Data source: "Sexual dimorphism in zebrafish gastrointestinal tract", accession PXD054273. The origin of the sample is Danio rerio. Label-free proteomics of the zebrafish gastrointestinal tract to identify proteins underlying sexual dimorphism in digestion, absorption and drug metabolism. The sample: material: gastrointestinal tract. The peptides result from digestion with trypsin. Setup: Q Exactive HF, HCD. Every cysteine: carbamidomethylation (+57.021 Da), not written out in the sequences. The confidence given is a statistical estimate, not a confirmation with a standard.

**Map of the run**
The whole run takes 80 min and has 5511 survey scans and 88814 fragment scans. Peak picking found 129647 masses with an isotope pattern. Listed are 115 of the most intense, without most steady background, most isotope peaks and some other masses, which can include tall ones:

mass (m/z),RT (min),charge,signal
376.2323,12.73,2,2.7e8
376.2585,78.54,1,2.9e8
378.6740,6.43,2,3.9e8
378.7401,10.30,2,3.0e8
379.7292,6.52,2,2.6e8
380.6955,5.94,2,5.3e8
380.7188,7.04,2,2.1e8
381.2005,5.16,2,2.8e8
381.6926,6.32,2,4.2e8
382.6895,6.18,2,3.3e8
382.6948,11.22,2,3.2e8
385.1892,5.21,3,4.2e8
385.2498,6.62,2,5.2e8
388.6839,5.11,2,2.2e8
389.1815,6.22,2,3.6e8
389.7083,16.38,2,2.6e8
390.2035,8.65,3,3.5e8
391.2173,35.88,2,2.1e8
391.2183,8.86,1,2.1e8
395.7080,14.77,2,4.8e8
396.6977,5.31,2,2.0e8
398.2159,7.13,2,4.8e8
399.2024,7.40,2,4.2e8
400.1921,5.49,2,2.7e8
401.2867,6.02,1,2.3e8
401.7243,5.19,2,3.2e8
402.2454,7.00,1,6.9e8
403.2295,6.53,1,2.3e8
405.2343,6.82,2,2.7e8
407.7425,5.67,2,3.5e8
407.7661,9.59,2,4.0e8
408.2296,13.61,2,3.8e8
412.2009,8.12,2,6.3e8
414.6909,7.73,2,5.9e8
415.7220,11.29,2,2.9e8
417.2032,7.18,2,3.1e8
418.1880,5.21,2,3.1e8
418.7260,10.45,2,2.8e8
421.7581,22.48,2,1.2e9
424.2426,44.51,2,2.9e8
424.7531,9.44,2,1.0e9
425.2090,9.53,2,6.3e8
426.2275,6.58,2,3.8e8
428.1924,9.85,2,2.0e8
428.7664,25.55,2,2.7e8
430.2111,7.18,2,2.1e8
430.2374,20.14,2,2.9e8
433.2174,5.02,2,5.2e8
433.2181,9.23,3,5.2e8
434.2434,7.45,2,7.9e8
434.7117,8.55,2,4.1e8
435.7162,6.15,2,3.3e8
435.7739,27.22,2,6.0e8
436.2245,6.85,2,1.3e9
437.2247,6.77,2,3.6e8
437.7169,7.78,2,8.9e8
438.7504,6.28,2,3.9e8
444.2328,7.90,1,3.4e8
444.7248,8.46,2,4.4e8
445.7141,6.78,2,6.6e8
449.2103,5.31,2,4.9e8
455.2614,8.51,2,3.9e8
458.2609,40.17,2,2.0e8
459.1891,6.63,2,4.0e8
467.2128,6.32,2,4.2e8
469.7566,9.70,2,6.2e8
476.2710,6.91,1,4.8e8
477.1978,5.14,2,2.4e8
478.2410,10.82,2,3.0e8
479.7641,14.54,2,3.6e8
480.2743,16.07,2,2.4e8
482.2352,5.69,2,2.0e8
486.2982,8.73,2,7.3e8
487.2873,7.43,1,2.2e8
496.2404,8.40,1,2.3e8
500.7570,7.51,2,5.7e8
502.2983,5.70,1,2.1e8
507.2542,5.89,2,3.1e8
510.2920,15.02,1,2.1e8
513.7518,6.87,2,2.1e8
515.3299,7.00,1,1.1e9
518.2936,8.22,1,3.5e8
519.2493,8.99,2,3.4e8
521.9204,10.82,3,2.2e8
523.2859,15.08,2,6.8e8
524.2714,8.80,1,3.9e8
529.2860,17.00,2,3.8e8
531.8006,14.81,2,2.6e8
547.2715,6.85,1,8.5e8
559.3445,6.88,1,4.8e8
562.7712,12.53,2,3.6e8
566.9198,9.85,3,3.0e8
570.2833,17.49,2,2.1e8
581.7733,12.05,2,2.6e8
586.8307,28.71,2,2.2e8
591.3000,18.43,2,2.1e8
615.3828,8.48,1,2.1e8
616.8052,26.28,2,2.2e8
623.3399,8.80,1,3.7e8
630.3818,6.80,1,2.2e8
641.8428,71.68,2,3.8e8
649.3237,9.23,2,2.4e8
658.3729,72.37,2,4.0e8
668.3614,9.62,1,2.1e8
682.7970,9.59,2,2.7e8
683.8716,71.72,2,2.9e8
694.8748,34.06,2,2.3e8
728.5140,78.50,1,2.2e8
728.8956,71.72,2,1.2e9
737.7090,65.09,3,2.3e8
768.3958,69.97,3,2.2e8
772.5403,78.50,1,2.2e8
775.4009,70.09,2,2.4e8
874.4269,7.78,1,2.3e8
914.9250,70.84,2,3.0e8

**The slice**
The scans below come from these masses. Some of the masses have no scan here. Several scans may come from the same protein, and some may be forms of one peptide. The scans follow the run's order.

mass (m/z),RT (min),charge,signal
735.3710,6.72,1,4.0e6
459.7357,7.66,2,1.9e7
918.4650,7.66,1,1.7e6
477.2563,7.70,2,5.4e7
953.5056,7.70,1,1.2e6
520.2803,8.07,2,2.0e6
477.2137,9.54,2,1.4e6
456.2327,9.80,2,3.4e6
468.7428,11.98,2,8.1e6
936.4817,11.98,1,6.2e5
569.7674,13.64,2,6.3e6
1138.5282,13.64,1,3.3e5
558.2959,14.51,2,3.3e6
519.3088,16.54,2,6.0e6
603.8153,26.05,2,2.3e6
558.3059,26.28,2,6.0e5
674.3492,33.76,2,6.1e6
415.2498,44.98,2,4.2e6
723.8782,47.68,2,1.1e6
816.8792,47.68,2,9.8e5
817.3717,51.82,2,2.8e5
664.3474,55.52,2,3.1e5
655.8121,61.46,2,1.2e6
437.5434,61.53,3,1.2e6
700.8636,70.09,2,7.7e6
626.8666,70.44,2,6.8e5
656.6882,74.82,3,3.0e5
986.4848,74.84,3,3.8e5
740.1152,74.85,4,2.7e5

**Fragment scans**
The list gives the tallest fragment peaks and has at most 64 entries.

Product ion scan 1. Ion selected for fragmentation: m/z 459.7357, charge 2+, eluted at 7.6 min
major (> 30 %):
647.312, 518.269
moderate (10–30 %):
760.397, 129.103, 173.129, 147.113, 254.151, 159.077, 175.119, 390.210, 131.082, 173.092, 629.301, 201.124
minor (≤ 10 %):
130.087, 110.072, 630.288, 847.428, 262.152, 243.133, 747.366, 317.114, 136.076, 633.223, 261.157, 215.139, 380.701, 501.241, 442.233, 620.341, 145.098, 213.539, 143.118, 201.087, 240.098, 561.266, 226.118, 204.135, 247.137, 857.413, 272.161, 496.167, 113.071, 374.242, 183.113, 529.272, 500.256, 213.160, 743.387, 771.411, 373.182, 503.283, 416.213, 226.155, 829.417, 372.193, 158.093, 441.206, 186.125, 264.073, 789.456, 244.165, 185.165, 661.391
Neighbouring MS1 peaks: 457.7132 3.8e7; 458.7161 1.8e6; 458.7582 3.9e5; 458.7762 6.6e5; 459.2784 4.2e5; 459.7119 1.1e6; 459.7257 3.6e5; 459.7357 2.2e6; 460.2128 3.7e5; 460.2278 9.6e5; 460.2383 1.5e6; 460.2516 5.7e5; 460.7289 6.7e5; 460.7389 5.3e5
Candidate: ASIEQQSR, probability 0.99
What each peak is:
| m/z | ion |
|---|---|
| 647.312 | y5 |
| 518.269 | y4 |
| 760.397 | y6 |
| 173.129 | internal SI-CO |
| 254.151 | b3-H2O |
| 159.077 | b2 |
| 175.119 | y1 |
| 390.210 | y3 |
| 131.082 | a2 |
| 629.301 | y5-H2O |
| 201.124 | internal SI |
| 630.288 | y5-NH3 |
| 847.428 | y7 |
| 262.152 | y2 |
| 243.133 | internal IE |
| 215.139 | internal IE-CO |
| 380.701 | y6++ |
| 501.241 | y4-NH3 |
| 272.161 | b3 |
| 183.113 | internal SI-H2O |
| 500.256 | y4-H2O |
| 373.182 | y3-NH3 |
| 829.417 | y7-H2O |
| 158.093 | y1-NH3 |
| 244.165 | a3 |

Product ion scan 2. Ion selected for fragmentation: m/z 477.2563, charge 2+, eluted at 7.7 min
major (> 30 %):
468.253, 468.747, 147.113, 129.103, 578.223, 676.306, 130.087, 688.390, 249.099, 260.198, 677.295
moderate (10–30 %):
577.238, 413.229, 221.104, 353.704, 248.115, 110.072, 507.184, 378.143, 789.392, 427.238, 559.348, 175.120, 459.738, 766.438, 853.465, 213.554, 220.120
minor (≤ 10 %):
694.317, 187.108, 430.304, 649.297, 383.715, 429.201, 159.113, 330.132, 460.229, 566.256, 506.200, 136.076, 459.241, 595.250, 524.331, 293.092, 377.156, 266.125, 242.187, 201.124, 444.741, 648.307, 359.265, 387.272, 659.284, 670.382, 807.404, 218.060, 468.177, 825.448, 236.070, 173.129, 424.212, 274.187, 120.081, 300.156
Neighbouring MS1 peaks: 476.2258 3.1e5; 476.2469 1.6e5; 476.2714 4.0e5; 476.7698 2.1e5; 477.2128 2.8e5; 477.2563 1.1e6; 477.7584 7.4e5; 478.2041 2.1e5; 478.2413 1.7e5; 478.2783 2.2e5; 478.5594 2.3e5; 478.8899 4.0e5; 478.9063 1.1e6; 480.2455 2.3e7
Candidate: QHEEAVIK, probability 0.99
What each peak is:
| m/z | ion |
|---|---|
| 468.253 | precursor-H2O++ |
| 468.747 | precursor-NH3++ |
| 147.113 | y1 |
| 129.103 | y1-H2O |
| 578.223 | b5-NH3 |
| 676.306 | b6-H2O |
| 130.087 | y1-NH3 |
| 688.390 | y6 |
| 249.099 | b2-NH3 |
| 260.198 | y2 |
| 677.295 | b6-NH3 |
| 577.238 | b5-H2O |
| 413.229 | y7++ |
| 248.115 | b2-H2O |
| 110.072 | imm H |
| 507.184 | b4-NH3 |
| 378.143 | b3-NH3 |
| 789.392 | b7-H2O |
| 559.348 | y5 |
| 694.317 | b6 |
| 430.304 | y4 |
| 429.201 | internal EEAV |
| 330.132 | internal EEA |
| 506.200 | b4-H2O |
| 595.250 | b5 |
| 377.156 | b3-H2O |
| 266.125 | b2 |
| 242.187 | y2-H2O |
| 359.265 | y3 |
| 670.382 | y6-H2O |
| 807.404 | b7 |
| 825.448 | y7 |
| 300.156 | internal EAV |

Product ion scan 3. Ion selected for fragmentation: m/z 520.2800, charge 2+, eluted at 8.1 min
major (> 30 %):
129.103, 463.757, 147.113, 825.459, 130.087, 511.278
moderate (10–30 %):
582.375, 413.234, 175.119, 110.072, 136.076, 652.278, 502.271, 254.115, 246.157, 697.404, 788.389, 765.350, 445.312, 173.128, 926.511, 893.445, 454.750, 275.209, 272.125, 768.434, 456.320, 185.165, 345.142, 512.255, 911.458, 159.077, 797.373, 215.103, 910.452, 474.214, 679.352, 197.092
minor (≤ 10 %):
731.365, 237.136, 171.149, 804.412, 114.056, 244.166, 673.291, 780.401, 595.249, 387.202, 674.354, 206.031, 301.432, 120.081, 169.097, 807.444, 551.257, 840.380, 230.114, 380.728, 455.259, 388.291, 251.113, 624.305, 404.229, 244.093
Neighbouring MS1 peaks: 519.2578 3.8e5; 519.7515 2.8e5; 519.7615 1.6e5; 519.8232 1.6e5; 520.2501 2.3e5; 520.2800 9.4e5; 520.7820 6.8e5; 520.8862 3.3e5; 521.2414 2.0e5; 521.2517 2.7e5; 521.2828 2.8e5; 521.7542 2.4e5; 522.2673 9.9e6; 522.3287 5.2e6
Candidate: [Acetyl]-ATGADHGLKK, probability 0.99
What each peak is:
| m/z | ion |
|---|---|
| 129.103 | y1-H2O |
| 463.757 | y9++ |
| 147.113 | y1 |
| 825.459 | y8 |
| 130.087 | y1-NH3 |
| 511.278 | precursor-H2O++ |
| 582.375 | y5 |
| 413.234 | y8++ |
| 110.072 | imm H |
| 652.278 | b7 |
| 254.115 | b3-H2O |
| 697.404 | y6 |
| 765.350 | b8 |
| 445.312 | y4 |
| 926.511 | y9 |
| 893.445 | b9 |
| 454.750 | y9-H2O++ |
| 275.209 | y2 |
| 272.125 | b3 |
| 768.434 | y7 |
| 345.142 | internal TGAD |
| 159.077 | internal TG |
| 215.103 | b2 |
| 197.092 | b2-H2O |
| 114.056 | b1 |
| 595.249 | b6 |
| 807.444 | y8-H2O |
| 230.114 | internal TGA |
| 388.291 | y3 |
| 404.229 | y8-H2O++ |
| 244.093 | internal GAD |

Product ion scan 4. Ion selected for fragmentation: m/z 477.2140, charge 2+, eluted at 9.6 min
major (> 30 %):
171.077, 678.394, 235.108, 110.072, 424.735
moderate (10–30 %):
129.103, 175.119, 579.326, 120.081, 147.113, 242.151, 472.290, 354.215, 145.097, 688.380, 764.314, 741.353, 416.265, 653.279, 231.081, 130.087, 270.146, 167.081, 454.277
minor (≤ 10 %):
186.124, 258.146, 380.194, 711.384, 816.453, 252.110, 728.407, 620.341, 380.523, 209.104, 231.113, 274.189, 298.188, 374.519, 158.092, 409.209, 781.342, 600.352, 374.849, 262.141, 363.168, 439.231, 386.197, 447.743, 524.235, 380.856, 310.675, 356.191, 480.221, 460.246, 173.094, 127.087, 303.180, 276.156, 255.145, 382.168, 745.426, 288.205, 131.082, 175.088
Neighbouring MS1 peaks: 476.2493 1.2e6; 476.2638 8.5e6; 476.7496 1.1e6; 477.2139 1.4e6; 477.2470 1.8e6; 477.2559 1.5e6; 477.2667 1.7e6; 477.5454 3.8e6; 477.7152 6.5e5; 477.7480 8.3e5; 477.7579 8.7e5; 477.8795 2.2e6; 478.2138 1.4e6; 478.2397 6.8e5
Candidate: ATQEDFDK, probability 0.90
What each peak is:
| m/z | ion |
|---|---|
| 129.103 | y1-H2O |
| 120.081 | imm F |
| 147.113 | y1 |
| 145.097 | a2 |
| 764.314 | y6-NH3 |
| 653.279 | y5 |
| 130.087 | y1-NH3 |
| 409.209 | y3 |
| 781.342 | y6 |
| 262.141 | y2 |
| 524.235 | y4 |
| 173.094 | b2 |
| 382.168 | y6-H2O++ |

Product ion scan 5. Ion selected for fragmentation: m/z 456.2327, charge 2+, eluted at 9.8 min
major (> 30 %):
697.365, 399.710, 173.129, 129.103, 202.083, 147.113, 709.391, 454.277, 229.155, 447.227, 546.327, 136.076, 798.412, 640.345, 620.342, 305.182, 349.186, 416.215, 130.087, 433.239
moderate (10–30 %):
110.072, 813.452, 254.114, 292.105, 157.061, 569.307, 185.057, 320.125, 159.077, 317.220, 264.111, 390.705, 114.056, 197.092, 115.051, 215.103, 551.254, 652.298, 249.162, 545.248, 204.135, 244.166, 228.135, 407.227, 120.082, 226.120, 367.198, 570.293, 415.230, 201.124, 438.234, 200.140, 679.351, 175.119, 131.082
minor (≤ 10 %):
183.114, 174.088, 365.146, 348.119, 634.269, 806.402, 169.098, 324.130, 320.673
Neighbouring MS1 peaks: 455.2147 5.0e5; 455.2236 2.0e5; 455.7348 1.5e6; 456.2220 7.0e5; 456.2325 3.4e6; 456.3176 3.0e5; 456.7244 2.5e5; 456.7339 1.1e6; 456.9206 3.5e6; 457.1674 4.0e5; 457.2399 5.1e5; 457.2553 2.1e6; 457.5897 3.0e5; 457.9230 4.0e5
Against scan 3, this peptide measures about 128.09 Da lighter. Shared peaks include scan 3's b1, b2 and y1. Moved by the same mass: scan 3's y4 to 317.220 (y3 here), y5 to 454.277 (y4 here), y6 to 569.307 (y5 here), y7 to 640.345 (y6 here), y8 to 697.365 (y7 here).
Candidate: [Acetyl]-ATGADHGLK, probability 0.99
What each peak is:
| m/z | ion |
|---|---|
| 697.365 | y7 |
| 399.710 | y8++ |
| 129.103 | y1-H2O |
| 147.113 | y1 |
| 454.277 | y4 |
| 447.227 | precursor-H2O++ |
| 798.412 | y8 |
| 640.345 | y6 |
| 349.186 | y7++ |
| 130.087 | y1-NH3 |
| 110.072 | imm H |
| 254.114 | b3-H2O |
| 569.307 | y5 |
| 159.077 | internal TG |
| 317.220 | y3 |
| 390.705 | y8-H2O++ |
| 114.056 | b1 |
| 197.092 | b2-H2O |
| 215.103 | b2 |
| 679.351 | y7-H2O |
| 131.082 | internal TG-CO |
| 324.130 | internal ADH |
| 320.673 | y6++ |

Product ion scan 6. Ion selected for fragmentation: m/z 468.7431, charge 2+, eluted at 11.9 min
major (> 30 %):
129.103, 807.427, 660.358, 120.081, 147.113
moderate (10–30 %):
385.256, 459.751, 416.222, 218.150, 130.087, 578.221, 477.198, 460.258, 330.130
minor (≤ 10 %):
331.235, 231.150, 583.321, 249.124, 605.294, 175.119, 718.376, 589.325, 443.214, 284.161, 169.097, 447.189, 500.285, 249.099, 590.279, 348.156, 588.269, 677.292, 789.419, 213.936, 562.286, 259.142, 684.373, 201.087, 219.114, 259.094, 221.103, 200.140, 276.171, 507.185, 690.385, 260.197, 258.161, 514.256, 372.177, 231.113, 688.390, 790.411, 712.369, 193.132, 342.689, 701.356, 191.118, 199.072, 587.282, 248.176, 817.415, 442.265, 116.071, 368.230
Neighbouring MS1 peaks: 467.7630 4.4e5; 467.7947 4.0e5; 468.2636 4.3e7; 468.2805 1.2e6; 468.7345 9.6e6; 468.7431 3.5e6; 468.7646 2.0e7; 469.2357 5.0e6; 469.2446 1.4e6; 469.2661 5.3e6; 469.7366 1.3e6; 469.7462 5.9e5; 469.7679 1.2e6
Relative to scan 2, this peptide measures about 17.03 Da lighter. The peaks in common include scan 2's y1, y2 and y6. Shifted by that mass: that scan's b2 to 249.099, b5 to 578.221, b6 to 677.292.
Candidate: [Gln->pyro-Glu]-QHEEAVIK, probability 0.98
What each peak is:
| m/z | ion |
|---|---|
| 129.103 | y1-H2O |
| 147.113 | y1 |
| 130.087 | y1-NH3 |
| 578.221 | b5 |
| 330.130 | internal EEA |
| 249.099 | b2 |
| 677.292 | b6 |
| 221.103 | a2 |
| 507.185 | b4 |
| 260.197 | y2 |
| 688.390 | y6 |
Probable second peptide in the scan: KFAEEIAK [z=2] - y2 218.150, b2 276.171, y3 331.235, b5 605.294, y6 660.358, b6 718.376, b7 789.419, y7 807.427

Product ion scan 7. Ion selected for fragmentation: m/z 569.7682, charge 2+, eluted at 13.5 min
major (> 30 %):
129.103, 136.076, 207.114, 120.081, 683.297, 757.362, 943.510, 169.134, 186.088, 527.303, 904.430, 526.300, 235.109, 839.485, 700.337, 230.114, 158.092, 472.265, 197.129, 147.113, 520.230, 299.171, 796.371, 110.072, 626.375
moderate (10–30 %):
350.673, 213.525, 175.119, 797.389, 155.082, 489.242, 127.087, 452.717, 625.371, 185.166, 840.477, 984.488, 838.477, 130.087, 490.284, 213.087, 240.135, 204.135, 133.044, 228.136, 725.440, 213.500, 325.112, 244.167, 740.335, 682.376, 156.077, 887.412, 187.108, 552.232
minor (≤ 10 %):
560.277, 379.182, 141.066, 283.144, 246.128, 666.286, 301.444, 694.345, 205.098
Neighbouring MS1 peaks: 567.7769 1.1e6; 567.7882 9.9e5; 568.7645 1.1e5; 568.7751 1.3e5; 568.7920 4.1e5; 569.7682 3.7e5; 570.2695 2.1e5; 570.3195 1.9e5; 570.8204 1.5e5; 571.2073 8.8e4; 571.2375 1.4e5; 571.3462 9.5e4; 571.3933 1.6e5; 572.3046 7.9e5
Candidate: AYFGPNNNNK, probability 0.99
What each peak is:
| m/z | ion |
|---|---|
| 129.103 | y1-H2O |
| 136.076 | imm Y |
| 207.114 | a2 |
| 120.081 | imm F |
| 757.362 | y7 |
| 904.430 | y8 |
| 235.109 | b2 |
| 700.337 | y6 |
| 147.113 | y1 |
| 350.673 | y6++ |
| 489.242 | y4 |
| 452.717 | y8++ |
| 130.087 | y1-NH3 |
| 740.335 | y7-NH3 |
| 379.182 | y7++ |

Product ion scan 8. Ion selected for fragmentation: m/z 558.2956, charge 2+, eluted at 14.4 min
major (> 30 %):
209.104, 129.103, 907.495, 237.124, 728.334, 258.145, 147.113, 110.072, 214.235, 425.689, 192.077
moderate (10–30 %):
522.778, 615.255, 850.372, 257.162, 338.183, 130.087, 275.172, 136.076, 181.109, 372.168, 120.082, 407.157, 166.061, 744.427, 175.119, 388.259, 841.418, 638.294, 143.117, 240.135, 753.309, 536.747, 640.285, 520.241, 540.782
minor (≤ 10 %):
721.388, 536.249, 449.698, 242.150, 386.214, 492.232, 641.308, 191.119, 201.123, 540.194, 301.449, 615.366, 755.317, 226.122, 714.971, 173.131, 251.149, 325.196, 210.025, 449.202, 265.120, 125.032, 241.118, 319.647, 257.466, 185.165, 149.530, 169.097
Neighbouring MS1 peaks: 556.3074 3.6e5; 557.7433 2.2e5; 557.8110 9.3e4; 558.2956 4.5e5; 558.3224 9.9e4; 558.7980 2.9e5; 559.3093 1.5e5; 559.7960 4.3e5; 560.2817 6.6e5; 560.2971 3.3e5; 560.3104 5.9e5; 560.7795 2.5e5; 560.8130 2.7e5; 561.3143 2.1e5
Candidate: AHYENIIQK, probability 0.99
What each peak is:
| m/z | ion |
|---|---|
| 209.104 | b2 |
| 129.103 | y1-H2O |
| 907.495 | y7 |
| 728.334 | b6 |
| 258.145 | y2-NH3 |
| 147.113 | y1 |
| 110.072 | imm H |
| 522.778 | y8++ |
| 615.255 | b5 |
| 257.162 | y2-H2O |
| 130.087 | y1-NH3 |
| 275.172 | y2 |
| 136.076 | imm Y |
| 181.109 | a2 |
| 372.168 | b3 |
| 407.157 | internal YEN |
| 744.427 | y6 |
| 388.259 | y3 |
| 841.418 | b7 |
| 520.241 | internal YENI |
| 242.150 | internal IQ |

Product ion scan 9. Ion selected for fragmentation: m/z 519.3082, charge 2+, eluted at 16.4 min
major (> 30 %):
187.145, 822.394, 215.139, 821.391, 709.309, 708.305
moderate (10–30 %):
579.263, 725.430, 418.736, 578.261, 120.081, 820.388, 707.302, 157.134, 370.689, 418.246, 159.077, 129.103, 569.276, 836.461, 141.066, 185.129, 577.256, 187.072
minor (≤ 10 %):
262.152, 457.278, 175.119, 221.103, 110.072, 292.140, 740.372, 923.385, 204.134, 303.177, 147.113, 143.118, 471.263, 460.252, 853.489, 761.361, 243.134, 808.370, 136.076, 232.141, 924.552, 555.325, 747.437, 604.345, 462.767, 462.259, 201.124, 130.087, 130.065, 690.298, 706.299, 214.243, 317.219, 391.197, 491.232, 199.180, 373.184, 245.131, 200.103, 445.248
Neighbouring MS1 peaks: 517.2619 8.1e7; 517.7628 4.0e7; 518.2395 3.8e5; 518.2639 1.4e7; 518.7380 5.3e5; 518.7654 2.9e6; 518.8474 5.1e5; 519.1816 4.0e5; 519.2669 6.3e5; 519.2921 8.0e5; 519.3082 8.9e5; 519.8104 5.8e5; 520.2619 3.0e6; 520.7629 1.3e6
Candidate: LAQGLTHLGK, probability 0.99
What each peak is:
| m/z | ion |
|---|---|
| 725.430 | y7 |
| 418.736 | y8-NH3++ |
| 157.134 | a2 |
| 418.246 | y8-H2O++ |
| 129.103 | y1-H2O |
| 836.461 | y8-NH3 |
| 185.129 | b2 |
| 110.072 | imm H |
| 204.134 | y2 |
| 147.113 | y1 |
| 853.489 | y8 |
| 555.325 | y5 |
| 462.767 | y9++ |
| 130.087 | y1-NH3 |
| 317.219 | y3 |

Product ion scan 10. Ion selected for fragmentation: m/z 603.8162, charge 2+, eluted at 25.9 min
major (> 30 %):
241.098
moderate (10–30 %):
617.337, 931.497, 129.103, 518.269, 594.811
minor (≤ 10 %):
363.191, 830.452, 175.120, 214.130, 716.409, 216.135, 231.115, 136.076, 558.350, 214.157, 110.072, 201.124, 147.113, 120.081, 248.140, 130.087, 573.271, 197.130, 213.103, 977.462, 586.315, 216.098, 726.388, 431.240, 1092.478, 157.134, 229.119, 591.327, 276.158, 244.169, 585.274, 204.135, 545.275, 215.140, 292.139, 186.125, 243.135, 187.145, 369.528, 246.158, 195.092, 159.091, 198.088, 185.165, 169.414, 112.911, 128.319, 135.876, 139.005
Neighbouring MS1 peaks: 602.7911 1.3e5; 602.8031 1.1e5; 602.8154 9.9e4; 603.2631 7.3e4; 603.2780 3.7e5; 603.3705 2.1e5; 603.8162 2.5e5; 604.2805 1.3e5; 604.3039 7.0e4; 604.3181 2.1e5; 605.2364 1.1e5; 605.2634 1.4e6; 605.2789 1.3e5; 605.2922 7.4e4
Candidate: QFTNVVSNAAR, probability 0.99
What each peak is:
| m/z | ion |
|---|---|
| 617.337 | y6 |
| 931.497 | y9 |
| 518.269 | y5 |
| 594.811 | precursor-H2O++ |
| 830.452 | y8 |
| 175.120 | y1 |
| 716.409 | y7 |
| 120.081 | imm F |
| 248.140 | a2 |
| 573.271 | b5-NH3 |
| 431.240 | y4 |
| 246.158 | y2 |

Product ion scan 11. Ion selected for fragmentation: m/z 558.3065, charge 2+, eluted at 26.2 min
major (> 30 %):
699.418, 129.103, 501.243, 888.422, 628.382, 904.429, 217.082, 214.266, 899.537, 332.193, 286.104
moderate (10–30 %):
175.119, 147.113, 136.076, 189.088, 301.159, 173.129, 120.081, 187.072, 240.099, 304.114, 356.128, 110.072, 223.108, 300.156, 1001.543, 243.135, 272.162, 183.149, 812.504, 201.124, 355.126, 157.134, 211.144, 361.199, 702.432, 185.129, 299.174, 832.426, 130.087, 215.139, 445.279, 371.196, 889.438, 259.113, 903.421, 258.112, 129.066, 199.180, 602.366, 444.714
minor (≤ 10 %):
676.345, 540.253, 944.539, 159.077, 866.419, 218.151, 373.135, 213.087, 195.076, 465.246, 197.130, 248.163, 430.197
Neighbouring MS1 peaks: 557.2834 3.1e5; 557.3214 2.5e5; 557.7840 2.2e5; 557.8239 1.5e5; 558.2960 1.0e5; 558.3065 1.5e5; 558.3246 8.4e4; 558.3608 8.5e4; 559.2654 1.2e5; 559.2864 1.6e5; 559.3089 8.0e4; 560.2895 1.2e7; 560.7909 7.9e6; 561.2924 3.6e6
Candidate: SESIAAPVSVR, probability 0.99
What each peak is:
| m/z | ion |
|---|---|
| 699.418 | y7 |
| 628.382 | y6 |
| 217.082 | b2 |
| 899.537 | y9 |
| 286.104 | b3-H2O |
| 175.119 | y1 |
| 189.088 | a2 |
| 304.114 | b3 |
| 272.162 | internal SIA |
| 812.504 | y8 |

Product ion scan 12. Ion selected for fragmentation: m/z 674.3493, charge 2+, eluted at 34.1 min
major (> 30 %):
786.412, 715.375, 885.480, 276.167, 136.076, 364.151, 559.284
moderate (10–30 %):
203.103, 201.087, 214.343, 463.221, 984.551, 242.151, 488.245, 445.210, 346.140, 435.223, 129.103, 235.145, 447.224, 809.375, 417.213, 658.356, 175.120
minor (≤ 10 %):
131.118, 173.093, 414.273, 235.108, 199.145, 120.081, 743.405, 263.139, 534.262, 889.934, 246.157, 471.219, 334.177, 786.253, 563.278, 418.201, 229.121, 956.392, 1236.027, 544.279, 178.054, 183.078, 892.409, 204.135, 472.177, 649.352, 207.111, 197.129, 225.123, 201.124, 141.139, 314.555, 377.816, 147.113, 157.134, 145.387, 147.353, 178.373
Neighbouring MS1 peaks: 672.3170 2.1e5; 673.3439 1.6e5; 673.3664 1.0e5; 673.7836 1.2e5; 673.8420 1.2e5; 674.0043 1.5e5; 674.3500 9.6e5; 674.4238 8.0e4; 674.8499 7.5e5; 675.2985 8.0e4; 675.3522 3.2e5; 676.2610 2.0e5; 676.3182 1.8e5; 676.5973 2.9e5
Candidate: EAYVVAGVAPDTR, probability 0.99
What each peak is:
| m/z | ion |
|---|---|
| 786.412 | y8 |
| 715.375 | y7 |
| 885.480 | y9 |
| 276.167 | y2 |
| 136.076 | imm Y |
| 364.151 | b3 |
| 559.284 | y5 |
| 201.087 | b2 |
| 463.221 | b4 |
| 984.551 | y10 |
| 488.245 | y4 |
| 445.210 | b4-H2O |
| 346.140 | b3-H2O |
| 435.223 | a4 |
| 235.145 | internal YV-CO |
| 658.356 | y6 |
| 175.120 | y1 |
| 173.093 | a2 |
| 235.108 | internal AY |
| 199.145 | internal VV |
| 263.139 | internal YV |
| 471.219 | y4-NH3 |
| 334.177 | internal AYV |
| 544.279 | b5-H2O |
| 183.078 | b2-H2O |

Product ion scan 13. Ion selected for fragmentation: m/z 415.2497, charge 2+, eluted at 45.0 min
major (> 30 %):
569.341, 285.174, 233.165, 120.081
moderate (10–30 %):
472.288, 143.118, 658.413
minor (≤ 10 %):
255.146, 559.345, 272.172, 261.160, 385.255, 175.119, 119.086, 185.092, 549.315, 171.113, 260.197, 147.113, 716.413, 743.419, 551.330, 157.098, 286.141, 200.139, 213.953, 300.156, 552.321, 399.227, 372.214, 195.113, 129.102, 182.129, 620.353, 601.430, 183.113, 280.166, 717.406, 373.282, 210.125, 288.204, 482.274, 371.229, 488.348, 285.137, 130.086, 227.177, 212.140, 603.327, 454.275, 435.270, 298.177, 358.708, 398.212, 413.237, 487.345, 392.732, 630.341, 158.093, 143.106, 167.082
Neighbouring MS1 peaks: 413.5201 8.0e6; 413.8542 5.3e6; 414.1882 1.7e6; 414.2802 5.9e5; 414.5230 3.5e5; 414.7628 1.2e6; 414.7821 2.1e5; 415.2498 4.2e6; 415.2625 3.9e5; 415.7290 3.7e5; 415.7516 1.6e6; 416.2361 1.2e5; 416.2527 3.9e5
Candidate: IFPSIPR, probability 0.95
What each peak is:
| m/z | ion |
|---|---|
| 569.341 | y5 |
| 285.174 | y5++ |
| 233.165 | a2 |
| 120.081 | imm F |
| 472.288 | y4 |
| 255.146 | y2-NH3 |
| 272.172 | y2 |
| 261.160 | b2 |
| 385.255 | y3 |
| 175.119 | y1 |
| 185.092 | internal PS |
| 716.413 | y6 |
| 551.330 | y5-H2O |
| 157.098 | internal PS-CO |
| 280.166 | internal PSI-H2O |
| 454.275 | y4-H2O |
| 298.177 | internal PSI |
| 358.708 | y6++ |
| 158.093 | y1-NH3 |
| 167.082 | internal PS-H2O |

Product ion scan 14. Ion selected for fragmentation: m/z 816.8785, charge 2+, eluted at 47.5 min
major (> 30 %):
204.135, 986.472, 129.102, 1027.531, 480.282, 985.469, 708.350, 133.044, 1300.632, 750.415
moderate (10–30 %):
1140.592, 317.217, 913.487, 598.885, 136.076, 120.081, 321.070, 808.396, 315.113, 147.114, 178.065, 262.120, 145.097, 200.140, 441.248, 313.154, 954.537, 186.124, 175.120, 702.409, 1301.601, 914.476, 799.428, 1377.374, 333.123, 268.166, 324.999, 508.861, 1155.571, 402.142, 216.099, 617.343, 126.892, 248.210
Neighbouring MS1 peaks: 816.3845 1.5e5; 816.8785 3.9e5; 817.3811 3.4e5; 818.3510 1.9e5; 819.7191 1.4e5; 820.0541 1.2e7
Candidate: ATCCLNYNGVYIGK, probability 0.99
What each peak is:
| m/z | ion |
|---|---|
| 204.135 | y2 |
| 129.102 | y1-H2O |
| 1027.531 | y9 |
| 480.282 | y4 |
| 133.044 | imm C(cam) |
| 1300.632 | y11 |
| 750.415 | y7 |
| 1140.592 | y10 |
| 317.217 | y3 |
| 913.487 | y8 |
| 136.076 | imm Y |
| 315.113 | b3-H2O |
| 147.114 | y1 |
| 145.097 | a2 |
| 186.124 | y2-H2O |
| 333.123 | b3 |

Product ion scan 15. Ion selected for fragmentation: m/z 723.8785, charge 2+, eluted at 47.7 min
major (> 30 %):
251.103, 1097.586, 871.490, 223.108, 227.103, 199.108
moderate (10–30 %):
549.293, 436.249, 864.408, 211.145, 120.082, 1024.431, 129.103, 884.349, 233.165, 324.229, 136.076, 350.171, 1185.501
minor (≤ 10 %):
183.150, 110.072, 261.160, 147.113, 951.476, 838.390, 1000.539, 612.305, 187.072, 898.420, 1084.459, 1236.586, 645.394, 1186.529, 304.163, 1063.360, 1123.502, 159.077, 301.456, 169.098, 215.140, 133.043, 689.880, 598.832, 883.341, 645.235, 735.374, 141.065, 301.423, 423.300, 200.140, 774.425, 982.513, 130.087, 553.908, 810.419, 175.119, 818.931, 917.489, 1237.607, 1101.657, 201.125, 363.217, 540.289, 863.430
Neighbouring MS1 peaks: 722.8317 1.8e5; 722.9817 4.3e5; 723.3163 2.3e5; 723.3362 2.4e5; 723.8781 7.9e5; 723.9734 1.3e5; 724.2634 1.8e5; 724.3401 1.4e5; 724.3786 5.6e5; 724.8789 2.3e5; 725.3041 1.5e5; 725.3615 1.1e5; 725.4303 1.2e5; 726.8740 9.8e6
Candidate: SYVPEPENSALLK, probability 0.99
What each peak is:
| m/z | ion |
|---|---|
| 251.103 | b2 |
| 1097.586 | y10 |
| 871.490 | y8 |
| 223.108 | a2 |
| 227.103 | internal PE |
| 199.108 | internal PE-CO |
| 549.293 | y10++ |
| 436.249 | y8++ |
| 129.103 | y1-H2O |
| 136.076 | imm Y |
| 350.171 | b3 |
| 147.113 | y1 |
| 1000.539 | y9 |
| 645.394 | y6 |
| 159.077 | internal SA |
| 598.832 | y11++ |
| 141.065 | internal SA-H2O |
| 982.513 | y9-H2O |
| 130.087 | y1-NH3 |
| 540.289 | y10-H2O++ |

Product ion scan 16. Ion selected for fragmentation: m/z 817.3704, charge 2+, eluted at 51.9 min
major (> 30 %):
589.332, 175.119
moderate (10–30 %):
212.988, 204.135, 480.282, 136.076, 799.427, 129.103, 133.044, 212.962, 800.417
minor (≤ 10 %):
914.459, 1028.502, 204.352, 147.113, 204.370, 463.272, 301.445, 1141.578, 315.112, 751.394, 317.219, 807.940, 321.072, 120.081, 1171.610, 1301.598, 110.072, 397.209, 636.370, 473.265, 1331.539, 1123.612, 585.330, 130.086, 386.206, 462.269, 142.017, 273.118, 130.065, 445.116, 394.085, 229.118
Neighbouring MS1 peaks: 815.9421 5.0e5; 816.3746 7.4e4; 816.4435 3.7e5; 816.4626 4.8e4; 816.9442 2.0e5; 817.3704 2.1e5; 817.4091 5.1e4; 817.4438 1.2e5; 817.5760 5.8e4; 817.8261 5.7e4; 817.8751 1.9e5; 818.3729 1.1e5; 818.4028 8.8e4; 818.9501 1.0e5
Against scan 14, this peptide measures about 0.98 Da heavier. Recurring here: scan 14's y1, y2, y3 and y4. Moved by the same mass: scan 14's y7 to 751.394, y8 to 914.459, y9 to 1028.502, y10 to 1141.578, y11 to 1301.598.
Candidate: ATCCLNYN[Deamidated]GVYIGK, probability 0.99
What each peak is:
| m/z | ion |
|---|---|
| 204.135 | y2 |
| 480.282 | y4 |
| 136.076 | imm Y |
| 129.103 | y1-H2O |
| 133.044 | imm C(cam) |
| 914.459 | y8 |
| 1028.502 | y9 |
| 147.113 | y1 |
| 1141.578 | y10 |
| 315.112 | b3-H2O |
| 751.394 | y7 |
| 317.219 | y3 |
| 1301.598 | y11 |
| 636.370 | y6 |
| 130.086 | y1-NH3 |
| 462.269 | y4-H2O |

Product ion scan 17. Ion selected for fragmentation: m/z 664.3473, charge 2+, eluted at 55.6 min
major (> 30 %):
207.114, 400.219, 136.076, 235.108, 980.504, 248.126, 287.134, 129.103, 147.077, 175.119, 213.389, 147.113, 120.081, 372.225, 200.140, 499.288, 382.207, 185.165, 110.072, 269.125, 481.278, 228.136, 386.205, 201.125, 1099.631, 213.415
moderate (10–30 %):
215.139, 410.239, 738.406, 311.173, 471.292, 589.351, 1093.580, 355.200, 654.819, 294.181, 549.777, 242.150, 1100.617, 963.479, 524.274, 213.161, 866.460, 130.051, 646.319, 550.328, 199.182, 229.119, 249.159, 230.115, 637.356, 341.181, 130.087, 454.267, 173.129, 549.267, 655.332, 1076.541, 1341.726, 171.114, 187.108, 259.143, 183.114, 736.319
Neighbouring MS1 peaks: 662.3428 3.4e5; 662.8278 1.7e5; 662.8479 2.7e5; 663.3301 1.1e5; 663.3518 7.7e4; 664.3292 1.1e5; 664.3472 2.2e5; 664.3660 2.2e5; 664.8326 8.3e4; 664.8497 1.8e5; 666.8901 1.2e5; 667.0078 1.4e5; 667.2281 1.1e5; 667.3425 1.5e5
Candidate: AYLNQTITEFK, probability 0.99
What each peak is:
| m/z | ion |
|---|---|
| 207.114 | a2 |
| 136.076 | imm Y |
| 235.108 | b2 |
| 980.504 | y8 |
| 129.103 | y1-H2O |
| 147.113 | y1 |
| 120.081 | imm F |
| 738.406 | y6 |
| 1093.580 | y9 |
| 294.181 | y2 |
| 963.479 | y8-NH3 |
| 524.274 | y4 |
| 866.460 | y7 |
| 637.356 | y5 |
| 130.087 | y1-NH3 |

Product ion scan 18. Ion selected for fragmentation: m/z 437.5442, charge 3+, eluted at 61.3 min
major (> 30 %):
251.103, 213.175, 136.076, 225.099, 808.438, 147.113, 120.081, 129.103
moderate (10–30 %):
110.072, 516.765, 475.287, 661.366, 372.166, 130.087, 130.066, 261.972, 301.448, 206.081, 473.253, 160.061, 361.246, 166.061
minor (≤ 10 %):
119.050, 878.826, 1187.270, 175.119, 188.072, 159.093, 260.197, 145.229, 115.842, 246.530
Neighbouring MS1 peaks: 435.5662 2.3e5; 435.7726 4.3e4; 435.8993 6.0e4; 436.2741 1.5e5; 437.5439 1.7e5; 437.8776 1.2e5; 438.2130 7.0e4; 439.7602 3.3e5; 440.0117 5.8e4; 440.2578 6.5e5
Candidate: DYSHFWNTIK, probability 0.99
What each peak is:
| m/z | ion |
|---|---|
| 251.103 | a2 |
| 136.076 | imm Y |
| 225.099 | internal SH |
| 808.438 | y6 |
| 147.113 | y1 |
| 120.081 | imm F |
| 129.103 | y1-H2O |
| 110.072 | imm H |
| 516.765 | y8++ |
| 475.287 | y4 |
| 661.366 | y5 |
| 372.166 | internal SHF |
| 130.087 | y1-NH3 |
| 473.253 | y7++ |
| 361.246 | y3 |
| 159.093 | imm W |
| 260.197 | y2 |

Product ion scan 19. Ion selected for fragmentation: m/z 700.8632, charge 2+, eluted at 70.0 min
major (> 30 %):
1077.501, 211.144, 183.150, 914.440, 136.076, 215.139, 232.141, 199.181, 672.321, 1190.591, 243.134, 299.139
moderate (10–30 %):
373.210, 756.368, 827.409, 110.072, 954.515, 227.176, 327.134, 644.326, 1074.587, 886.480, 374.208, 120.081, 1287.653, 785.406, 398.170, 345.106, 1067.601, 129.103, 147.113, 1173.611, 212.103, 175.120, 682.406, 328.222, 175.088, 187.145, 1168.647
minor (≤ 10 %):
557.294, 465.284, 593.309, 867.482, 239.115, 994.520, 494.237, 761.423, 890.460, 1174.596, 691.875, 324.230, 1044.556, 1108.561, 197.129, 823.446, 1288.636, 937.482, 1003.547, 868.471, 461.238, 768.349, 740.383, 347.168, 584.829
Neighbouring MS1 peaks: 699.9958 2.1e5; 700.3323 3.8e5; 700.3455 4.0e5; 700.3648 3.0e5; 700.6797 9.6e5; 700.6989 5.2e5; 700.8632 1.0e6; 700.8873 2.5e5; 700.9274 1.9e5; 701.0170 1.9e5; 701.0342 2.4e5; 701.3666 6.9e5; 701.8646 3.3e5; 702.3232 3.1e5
Candidate: IPIYSAYVFDGR, probability 0.99
What each peak is:
| m/z | ion |
|---|---|
| 1077.501 | y9 |
| 211.144 | b2 |
| 183.150 | a2 |
| 914.440 | y8 |
| 136.076 | imm Y |
| 232.141 | y2 |
| 1190.591 | y10 |
| 756.368 | y6 |
| 827.409 | y7 |
| 644.326 | y11++ |
| 374.208 | internal PIY |
| 120.081 | imm F |
| 1287.653 | y11 |
| 175.120 | y1 |
| 593.309 | y5 |
| 494.237 | y4 |
| 324.230 | b3 |
| 461.238 | internal PIYS |
| 347.168 | y3 |
Probable second peptide in the scan: IEIEDAM[Oxidation]LTLSGQHSIIGR [z=3] - b2 243.134, y6 682.406, y8 867.482, y9 954.515, y10 1067.601, y11 1168.647

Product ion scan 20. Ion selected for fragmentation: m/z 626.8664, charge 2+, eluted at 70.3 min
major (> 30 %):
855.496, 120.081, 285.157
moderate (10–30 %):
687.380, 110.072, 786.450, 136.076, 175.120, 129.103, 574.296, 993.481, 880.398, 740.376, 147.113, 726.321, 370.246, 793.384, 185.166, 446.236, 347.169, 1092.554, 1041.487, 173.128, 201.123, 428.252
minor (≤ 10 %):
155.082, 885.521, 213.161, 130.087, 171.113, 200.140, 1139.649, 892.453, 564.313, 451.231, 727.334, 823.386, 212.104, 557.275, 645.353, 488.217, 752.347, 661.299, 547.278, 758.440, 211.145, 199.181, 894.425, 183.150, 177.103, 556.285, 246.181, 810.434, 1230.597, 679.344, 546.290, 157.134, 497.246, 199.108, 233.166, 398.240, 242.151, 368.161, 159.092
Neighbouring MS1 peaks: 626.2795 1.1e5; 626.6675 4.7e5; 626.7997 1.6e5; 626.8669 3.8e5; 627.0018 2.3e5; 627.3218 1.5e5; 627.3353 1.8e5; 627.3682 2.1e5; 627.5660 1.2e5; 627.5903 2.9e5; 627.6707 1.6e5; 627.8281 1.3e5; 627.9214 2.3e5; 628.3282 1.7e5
Candidate: IGNLPLVEELR, probability 0.99
What each peak is:
| m/z | ion |
|---|---|
| 855.496 | y7 |
| 285.157 | b3 |
| 175.120 | y1 |
| 370.246 | a4 |
| 428.252 | y7++ |
| 171.113 | b2 |
| 1139.649 | y10 |
| 645.353 | y5 |
| 758.440 | y6 |
| 546.290 | y4 |
| 398.240 | b4 |
Probable second peptide in the scan: THPNFEPGLVVLQVGDR [z=3] - y3 347.169, y4 446.236, y5 574.296, y6 687.380, b6 726.321, y7 786.450, b8 880.398, y8 885.521, b9 993.481, b10 1092.554

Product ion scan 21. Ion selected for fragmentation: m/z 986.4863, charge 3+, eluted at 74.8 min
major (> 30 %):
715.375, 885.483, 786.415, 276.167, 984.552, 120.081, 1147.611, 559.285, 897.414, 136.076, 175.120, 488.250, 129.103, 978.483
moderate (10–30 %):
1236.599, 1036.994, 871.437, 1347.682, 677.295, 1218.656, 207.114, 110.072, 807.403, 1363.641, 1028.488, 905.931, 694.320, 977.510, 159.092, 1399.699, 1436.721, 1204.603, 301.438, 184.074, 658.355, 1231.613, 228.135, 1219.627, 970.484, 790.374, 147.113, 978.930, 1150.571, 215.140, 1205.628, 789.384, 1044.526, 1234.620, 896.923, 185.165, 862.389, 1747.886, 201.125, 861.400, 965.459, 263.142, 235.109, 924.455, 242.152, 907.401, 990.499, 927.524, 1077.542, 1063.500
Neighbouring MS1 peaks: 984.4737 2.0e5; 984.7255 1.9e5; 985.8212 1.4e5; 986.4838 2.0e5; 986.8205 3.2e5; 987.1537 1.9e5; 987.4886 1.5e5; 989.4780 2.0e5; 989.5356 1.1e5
Compared with scan 12, this peptide measures about 1609.75 Da heavier. Shared peaks include that scan's y2, y4, y5, y6, y7, y8, y9 and y10.
Candidate: QHEEAVIKDLESCAEAYVVAGVAPDTR, probability 0.99
What each peak is:
| m/z | ion |
|---|---|
| 715.375 | y7 |
| 885.483 | y9 |
| 786.415 | y8 |
| 276.167 | y2 |
| 984.552 | y10 |
| 1147.611 | y11 |
| 559.285 | y5 |
| 897.414 | b16-NH3++ |
| 136.076 | imm Y |
| 175.120 | y1 |
| 488.250 | y4 |
| 1036.994 | b18++ |
| 1347.682 | y13 |
| 677.295 | b6-NH3 |
| 1218.656 | y12 |
| 207.114 | internal AY-CO |
| 110.072 | imm H |
| 807.403 | b7 |
| 1028.488 | b18-NH3++ |
| 905.931 | b16++ |
| 694.320 | b6 |
| 658.355 | y6 |
| 228.135 | internal VAG |
| 790.374 | b7-NH3 |
| 978.930 | b17-NH3++ |
| 789.384 | b7-H2O |
| 896.923 | b16-H2O++ |
| 861.400 | b15-H2O++ |
| 263.142 | internal YV |
| 235.109 | internal AY |

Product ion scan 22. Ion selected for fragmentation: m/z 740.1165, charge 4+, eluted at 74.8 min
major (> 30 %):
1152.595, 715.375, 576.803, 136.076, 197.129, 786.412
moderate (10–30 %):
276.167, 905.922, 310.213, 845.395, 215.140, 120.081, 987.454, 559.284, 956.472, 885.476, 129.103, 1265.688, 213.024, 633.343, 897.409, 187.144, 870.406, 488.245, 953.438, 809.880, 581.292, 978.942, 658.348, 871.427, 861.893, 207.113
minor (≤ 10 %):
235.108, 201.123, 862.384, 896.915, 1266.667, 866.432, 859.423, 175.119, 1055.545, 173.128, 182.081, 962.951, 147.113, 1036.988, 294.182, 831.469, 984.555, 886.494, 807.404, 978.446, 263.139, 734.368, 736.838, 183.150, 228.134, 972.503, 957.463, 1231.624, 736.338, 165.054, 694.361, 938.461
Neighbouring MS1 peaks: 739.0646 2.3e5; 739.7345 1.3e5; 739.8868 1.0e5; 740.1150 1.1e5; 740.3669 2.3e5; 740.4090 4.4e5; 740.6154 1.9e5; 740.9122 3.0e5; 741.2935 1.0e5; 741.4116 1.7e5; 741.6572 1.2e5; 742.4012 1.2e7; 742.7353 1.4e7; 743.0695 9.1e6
Same neutral mass as scan 21, in a different charge state and at about the same time. Shared peaks include that scan's y2, y4, y5, y6, y7, y8, y9 and y10.
Candidate: QHEEAVIKDLESCAEAYVVAGVAPDTR, probability 0.90
What each peak is:
| m/z | ion |
|---|---|
| 715.375 | y7 |
| 136.076 | imm Y |
| 786.412 | y8 |
| 276.167 | y2 |
| 905.922 | b16++ |
| 987.454 | b17++ |
| 559.284 | y5 |
| 885.476 | y9 |
| 897.409 | b16-NH3++ |
| 870.406 | b15++ |
| 488.245 | y4 |
| 978.942 | b17-NH3++ |
| 658.348 | y6 |
| 861.893 | b15-NH3++ |
| 896.915 | b16-H2O++ |
| 175.119 | y1 |
| 1036.988 | b18++ |
| 984.555 | y10 |
| 807.404 | b7 |
| 978.446 | b17-H2O++ |
| 228.134 | internal VAG |

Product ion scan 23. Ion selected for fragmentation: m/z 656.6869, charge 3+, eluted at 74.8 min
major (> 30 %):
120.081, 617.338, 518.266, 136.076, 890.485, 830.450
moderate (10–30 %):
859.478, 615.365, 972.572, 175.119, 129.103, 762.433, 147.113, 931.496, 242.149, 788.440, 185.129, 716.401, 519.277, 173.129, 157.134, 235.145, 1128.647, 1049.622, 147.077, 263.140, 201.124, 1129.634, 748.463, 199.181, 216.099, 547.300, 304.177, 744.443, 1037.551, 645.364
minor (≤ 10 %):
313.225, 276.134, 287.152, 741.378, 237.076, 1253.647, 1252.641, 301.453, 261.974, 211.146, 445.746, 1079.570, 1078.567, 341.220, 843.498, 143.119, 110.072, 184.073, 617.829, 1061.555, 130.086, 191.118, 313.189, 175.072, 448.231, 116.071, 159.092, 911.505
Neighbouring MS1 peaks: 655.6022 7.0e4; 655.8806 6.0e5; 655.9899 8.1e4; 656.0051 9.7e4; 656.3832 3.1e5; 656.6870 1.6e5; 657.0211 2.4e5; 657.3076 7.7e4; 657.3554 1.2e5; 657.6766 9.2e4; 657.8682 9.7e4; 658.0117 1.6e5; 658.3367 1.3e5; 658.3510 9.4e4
Against scan 10, the neutral mass is about 761.42 Da heavier. Shared peaks include scan 10's y1, y5, y6, y7, y8 and y9.
Candidate: FRPTIFQFTNVVSNAAR, probability 0.99
What each peak is:
| m/z | ion |
|---|---|
| 120.081 | imm F |
| 617.338 | y6 |
| 518.266 | y5 |
| 890.485 | b7 |
| 830.450 | y8 |
| 615.365 | b5 |
| 175.119 | y1 |
| 762.433 | b6 |
| 931.496 | y9 |
| 716.401 | y7 |
| 519.277 | b8++ |
| 216.099 | internal TN |
| 304.177 | b2 |
| 1037.551 | b8 |
| 276.134 | internal FQ |
| 287.152 | b2-NH3 |
| 1253.647 | b10 isotope |
| 1252.641 | b10 |
| 445.746 | b7++ |
| 1079.570 | y10 isotope |
| 1078.567 | y10 |
| 617.829 | b10-H2O++ |
| 1061.555 | y10-NH3 |
| 313.189 | internal NVV |

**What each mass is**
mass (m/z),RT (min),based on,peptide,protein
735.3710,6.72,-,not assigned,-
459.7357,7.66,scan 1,ASIEQQSR,krt94 (or a close relative)
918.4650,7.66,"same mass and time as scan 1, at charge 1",ASIEQQSR,krt94 (or a close relative)
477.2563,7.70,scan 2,QHEEAVIK,Endonuclease domain-containing 1 protein (A0AB32TUK4)
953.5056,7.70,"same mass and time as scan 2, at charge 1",QHEEAVIK,Endonuclease domain-containing 1 protein (A0AB32TUK4)
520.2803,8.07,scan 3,[Acetyl]-ATGADHGLKK,stxbp3
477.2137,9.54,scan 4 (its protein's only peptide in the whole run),ATQEDFDK,elmo3 (rests on one peptide)
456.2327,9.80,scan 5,[Acetyl]-ATGADHGLK,stxbp3
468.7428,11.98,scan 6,[Gln->pyro-Glu]-QHEEAVIK,Endonuclease domain-containing 1 protein (A0AB32TUK4)
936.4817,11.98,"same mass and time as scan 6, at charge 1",[Gln->pyro-Glu]-QHEEAVIK,Endonuclease domain-containing 1 protein (A0AB32TUK4)
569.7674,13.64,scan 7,AYFGPNNNNK,Endonuclease domain-containing 1 protein (A0AB32TUK4)
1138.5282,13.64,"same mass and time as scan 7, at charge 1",AYFGPNNNNK,Endonuclease domain-containing 1 protein (A0AB32TUK4)
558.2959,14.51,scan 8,AHYENIIQK,krt94 (or a close relative)
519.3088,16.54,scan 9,LAQGLTHLGK,psmd2
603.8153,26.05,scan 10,QFTNVVSNAAR,isoc2
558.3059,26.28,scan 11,SESIAAPVSVR,usp47
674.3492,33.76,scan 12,EAYVVAGVAPDTR,Endonuclease domain-containing 1 protein (A0AB32TUK4)
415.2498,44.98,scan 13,IFPSIPR,Endonuclease domain-containing 1 protein (A0AB32TUK4)
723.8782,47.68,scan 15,SYVPEPENSALLK,psmd2
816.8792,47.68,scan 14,ATCCLNYNGVYIGK,Endonuclease domain-containing 1 protein (A0AB32TUK4)
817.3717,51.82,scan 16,ATCCLNYN[Deamidated]GVYIGK,Endonuclease domain-containing 1 protein (A0AB32TUK4)
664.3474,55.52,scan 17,AYLNQTITEFK,usp47
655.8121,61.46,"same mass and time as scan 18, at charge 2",DYSHFWNTIK,krt94 (or a close relative)
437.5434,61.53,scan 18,DYSHFWNTIK,krt94 (or a close relative)
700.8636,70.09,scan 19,IPIYSAYVFDGR,Endonuclease domain-containing 1 protein (A0AB32TUK4)
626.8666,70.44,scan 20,IGNLPLVEELR,mcm2
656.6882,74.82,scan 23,FRPTIFQFTNVVSNAAR,isoc2
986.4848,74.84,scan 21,QHEEAVIKDLESCAEAYVVAGVAPDTR,Endonuclease domain-containing 1 protein (A0AB32TUK4)
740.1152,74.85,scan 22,QHEEAVIKDLESCAEAYVVAGVAPDTR,Endonuclease domain-containing 1 protein (A0AB32TUK4)

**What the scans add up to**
- Scans 1, 8 and 18: 3 peptides of Keratin 94 (krt94, Q05AL9). These scans cover residues 142-151, 270-278 and 370-377 of its 431 residues.
- Scans 2, 6, 7, 12, 13, 14, 16, 19, 21 and 22: 7 peptides of Endonuclease domain-containing 1 protein (LOC137496108, A0AB32TUK4). These scans cover residues 108-119, 206-232, 248-271 and 292-298 of its 310 residues.
- Scans 3 and 5: 2 peptides of Syntaxin-binding protein 3 (stxbp3, Q6PD84). These scans cover residues 2-11 of its 590 residues.
- Scans 9 and 15: 2 peptides of 26S proteasome non-ATPase regulatory subunit 2 (psmd2, Q6PHK7). These scans cover residues 228-240 and 753-762 of its 897 residues.
- Scans 10 and 23: 2 peptides of Isochorismatase domain-containing protein 2 (isoc2, A0JME6). These scans cover residues 23-39 of its 197 residues.
- Scans 11 and 17: 2 peptides of Ubiquitin carboxyl-terminal hydrolase 47 (usp47, A0A8M9QBK3). These scans cover residues 726-747 of its 1374 residues.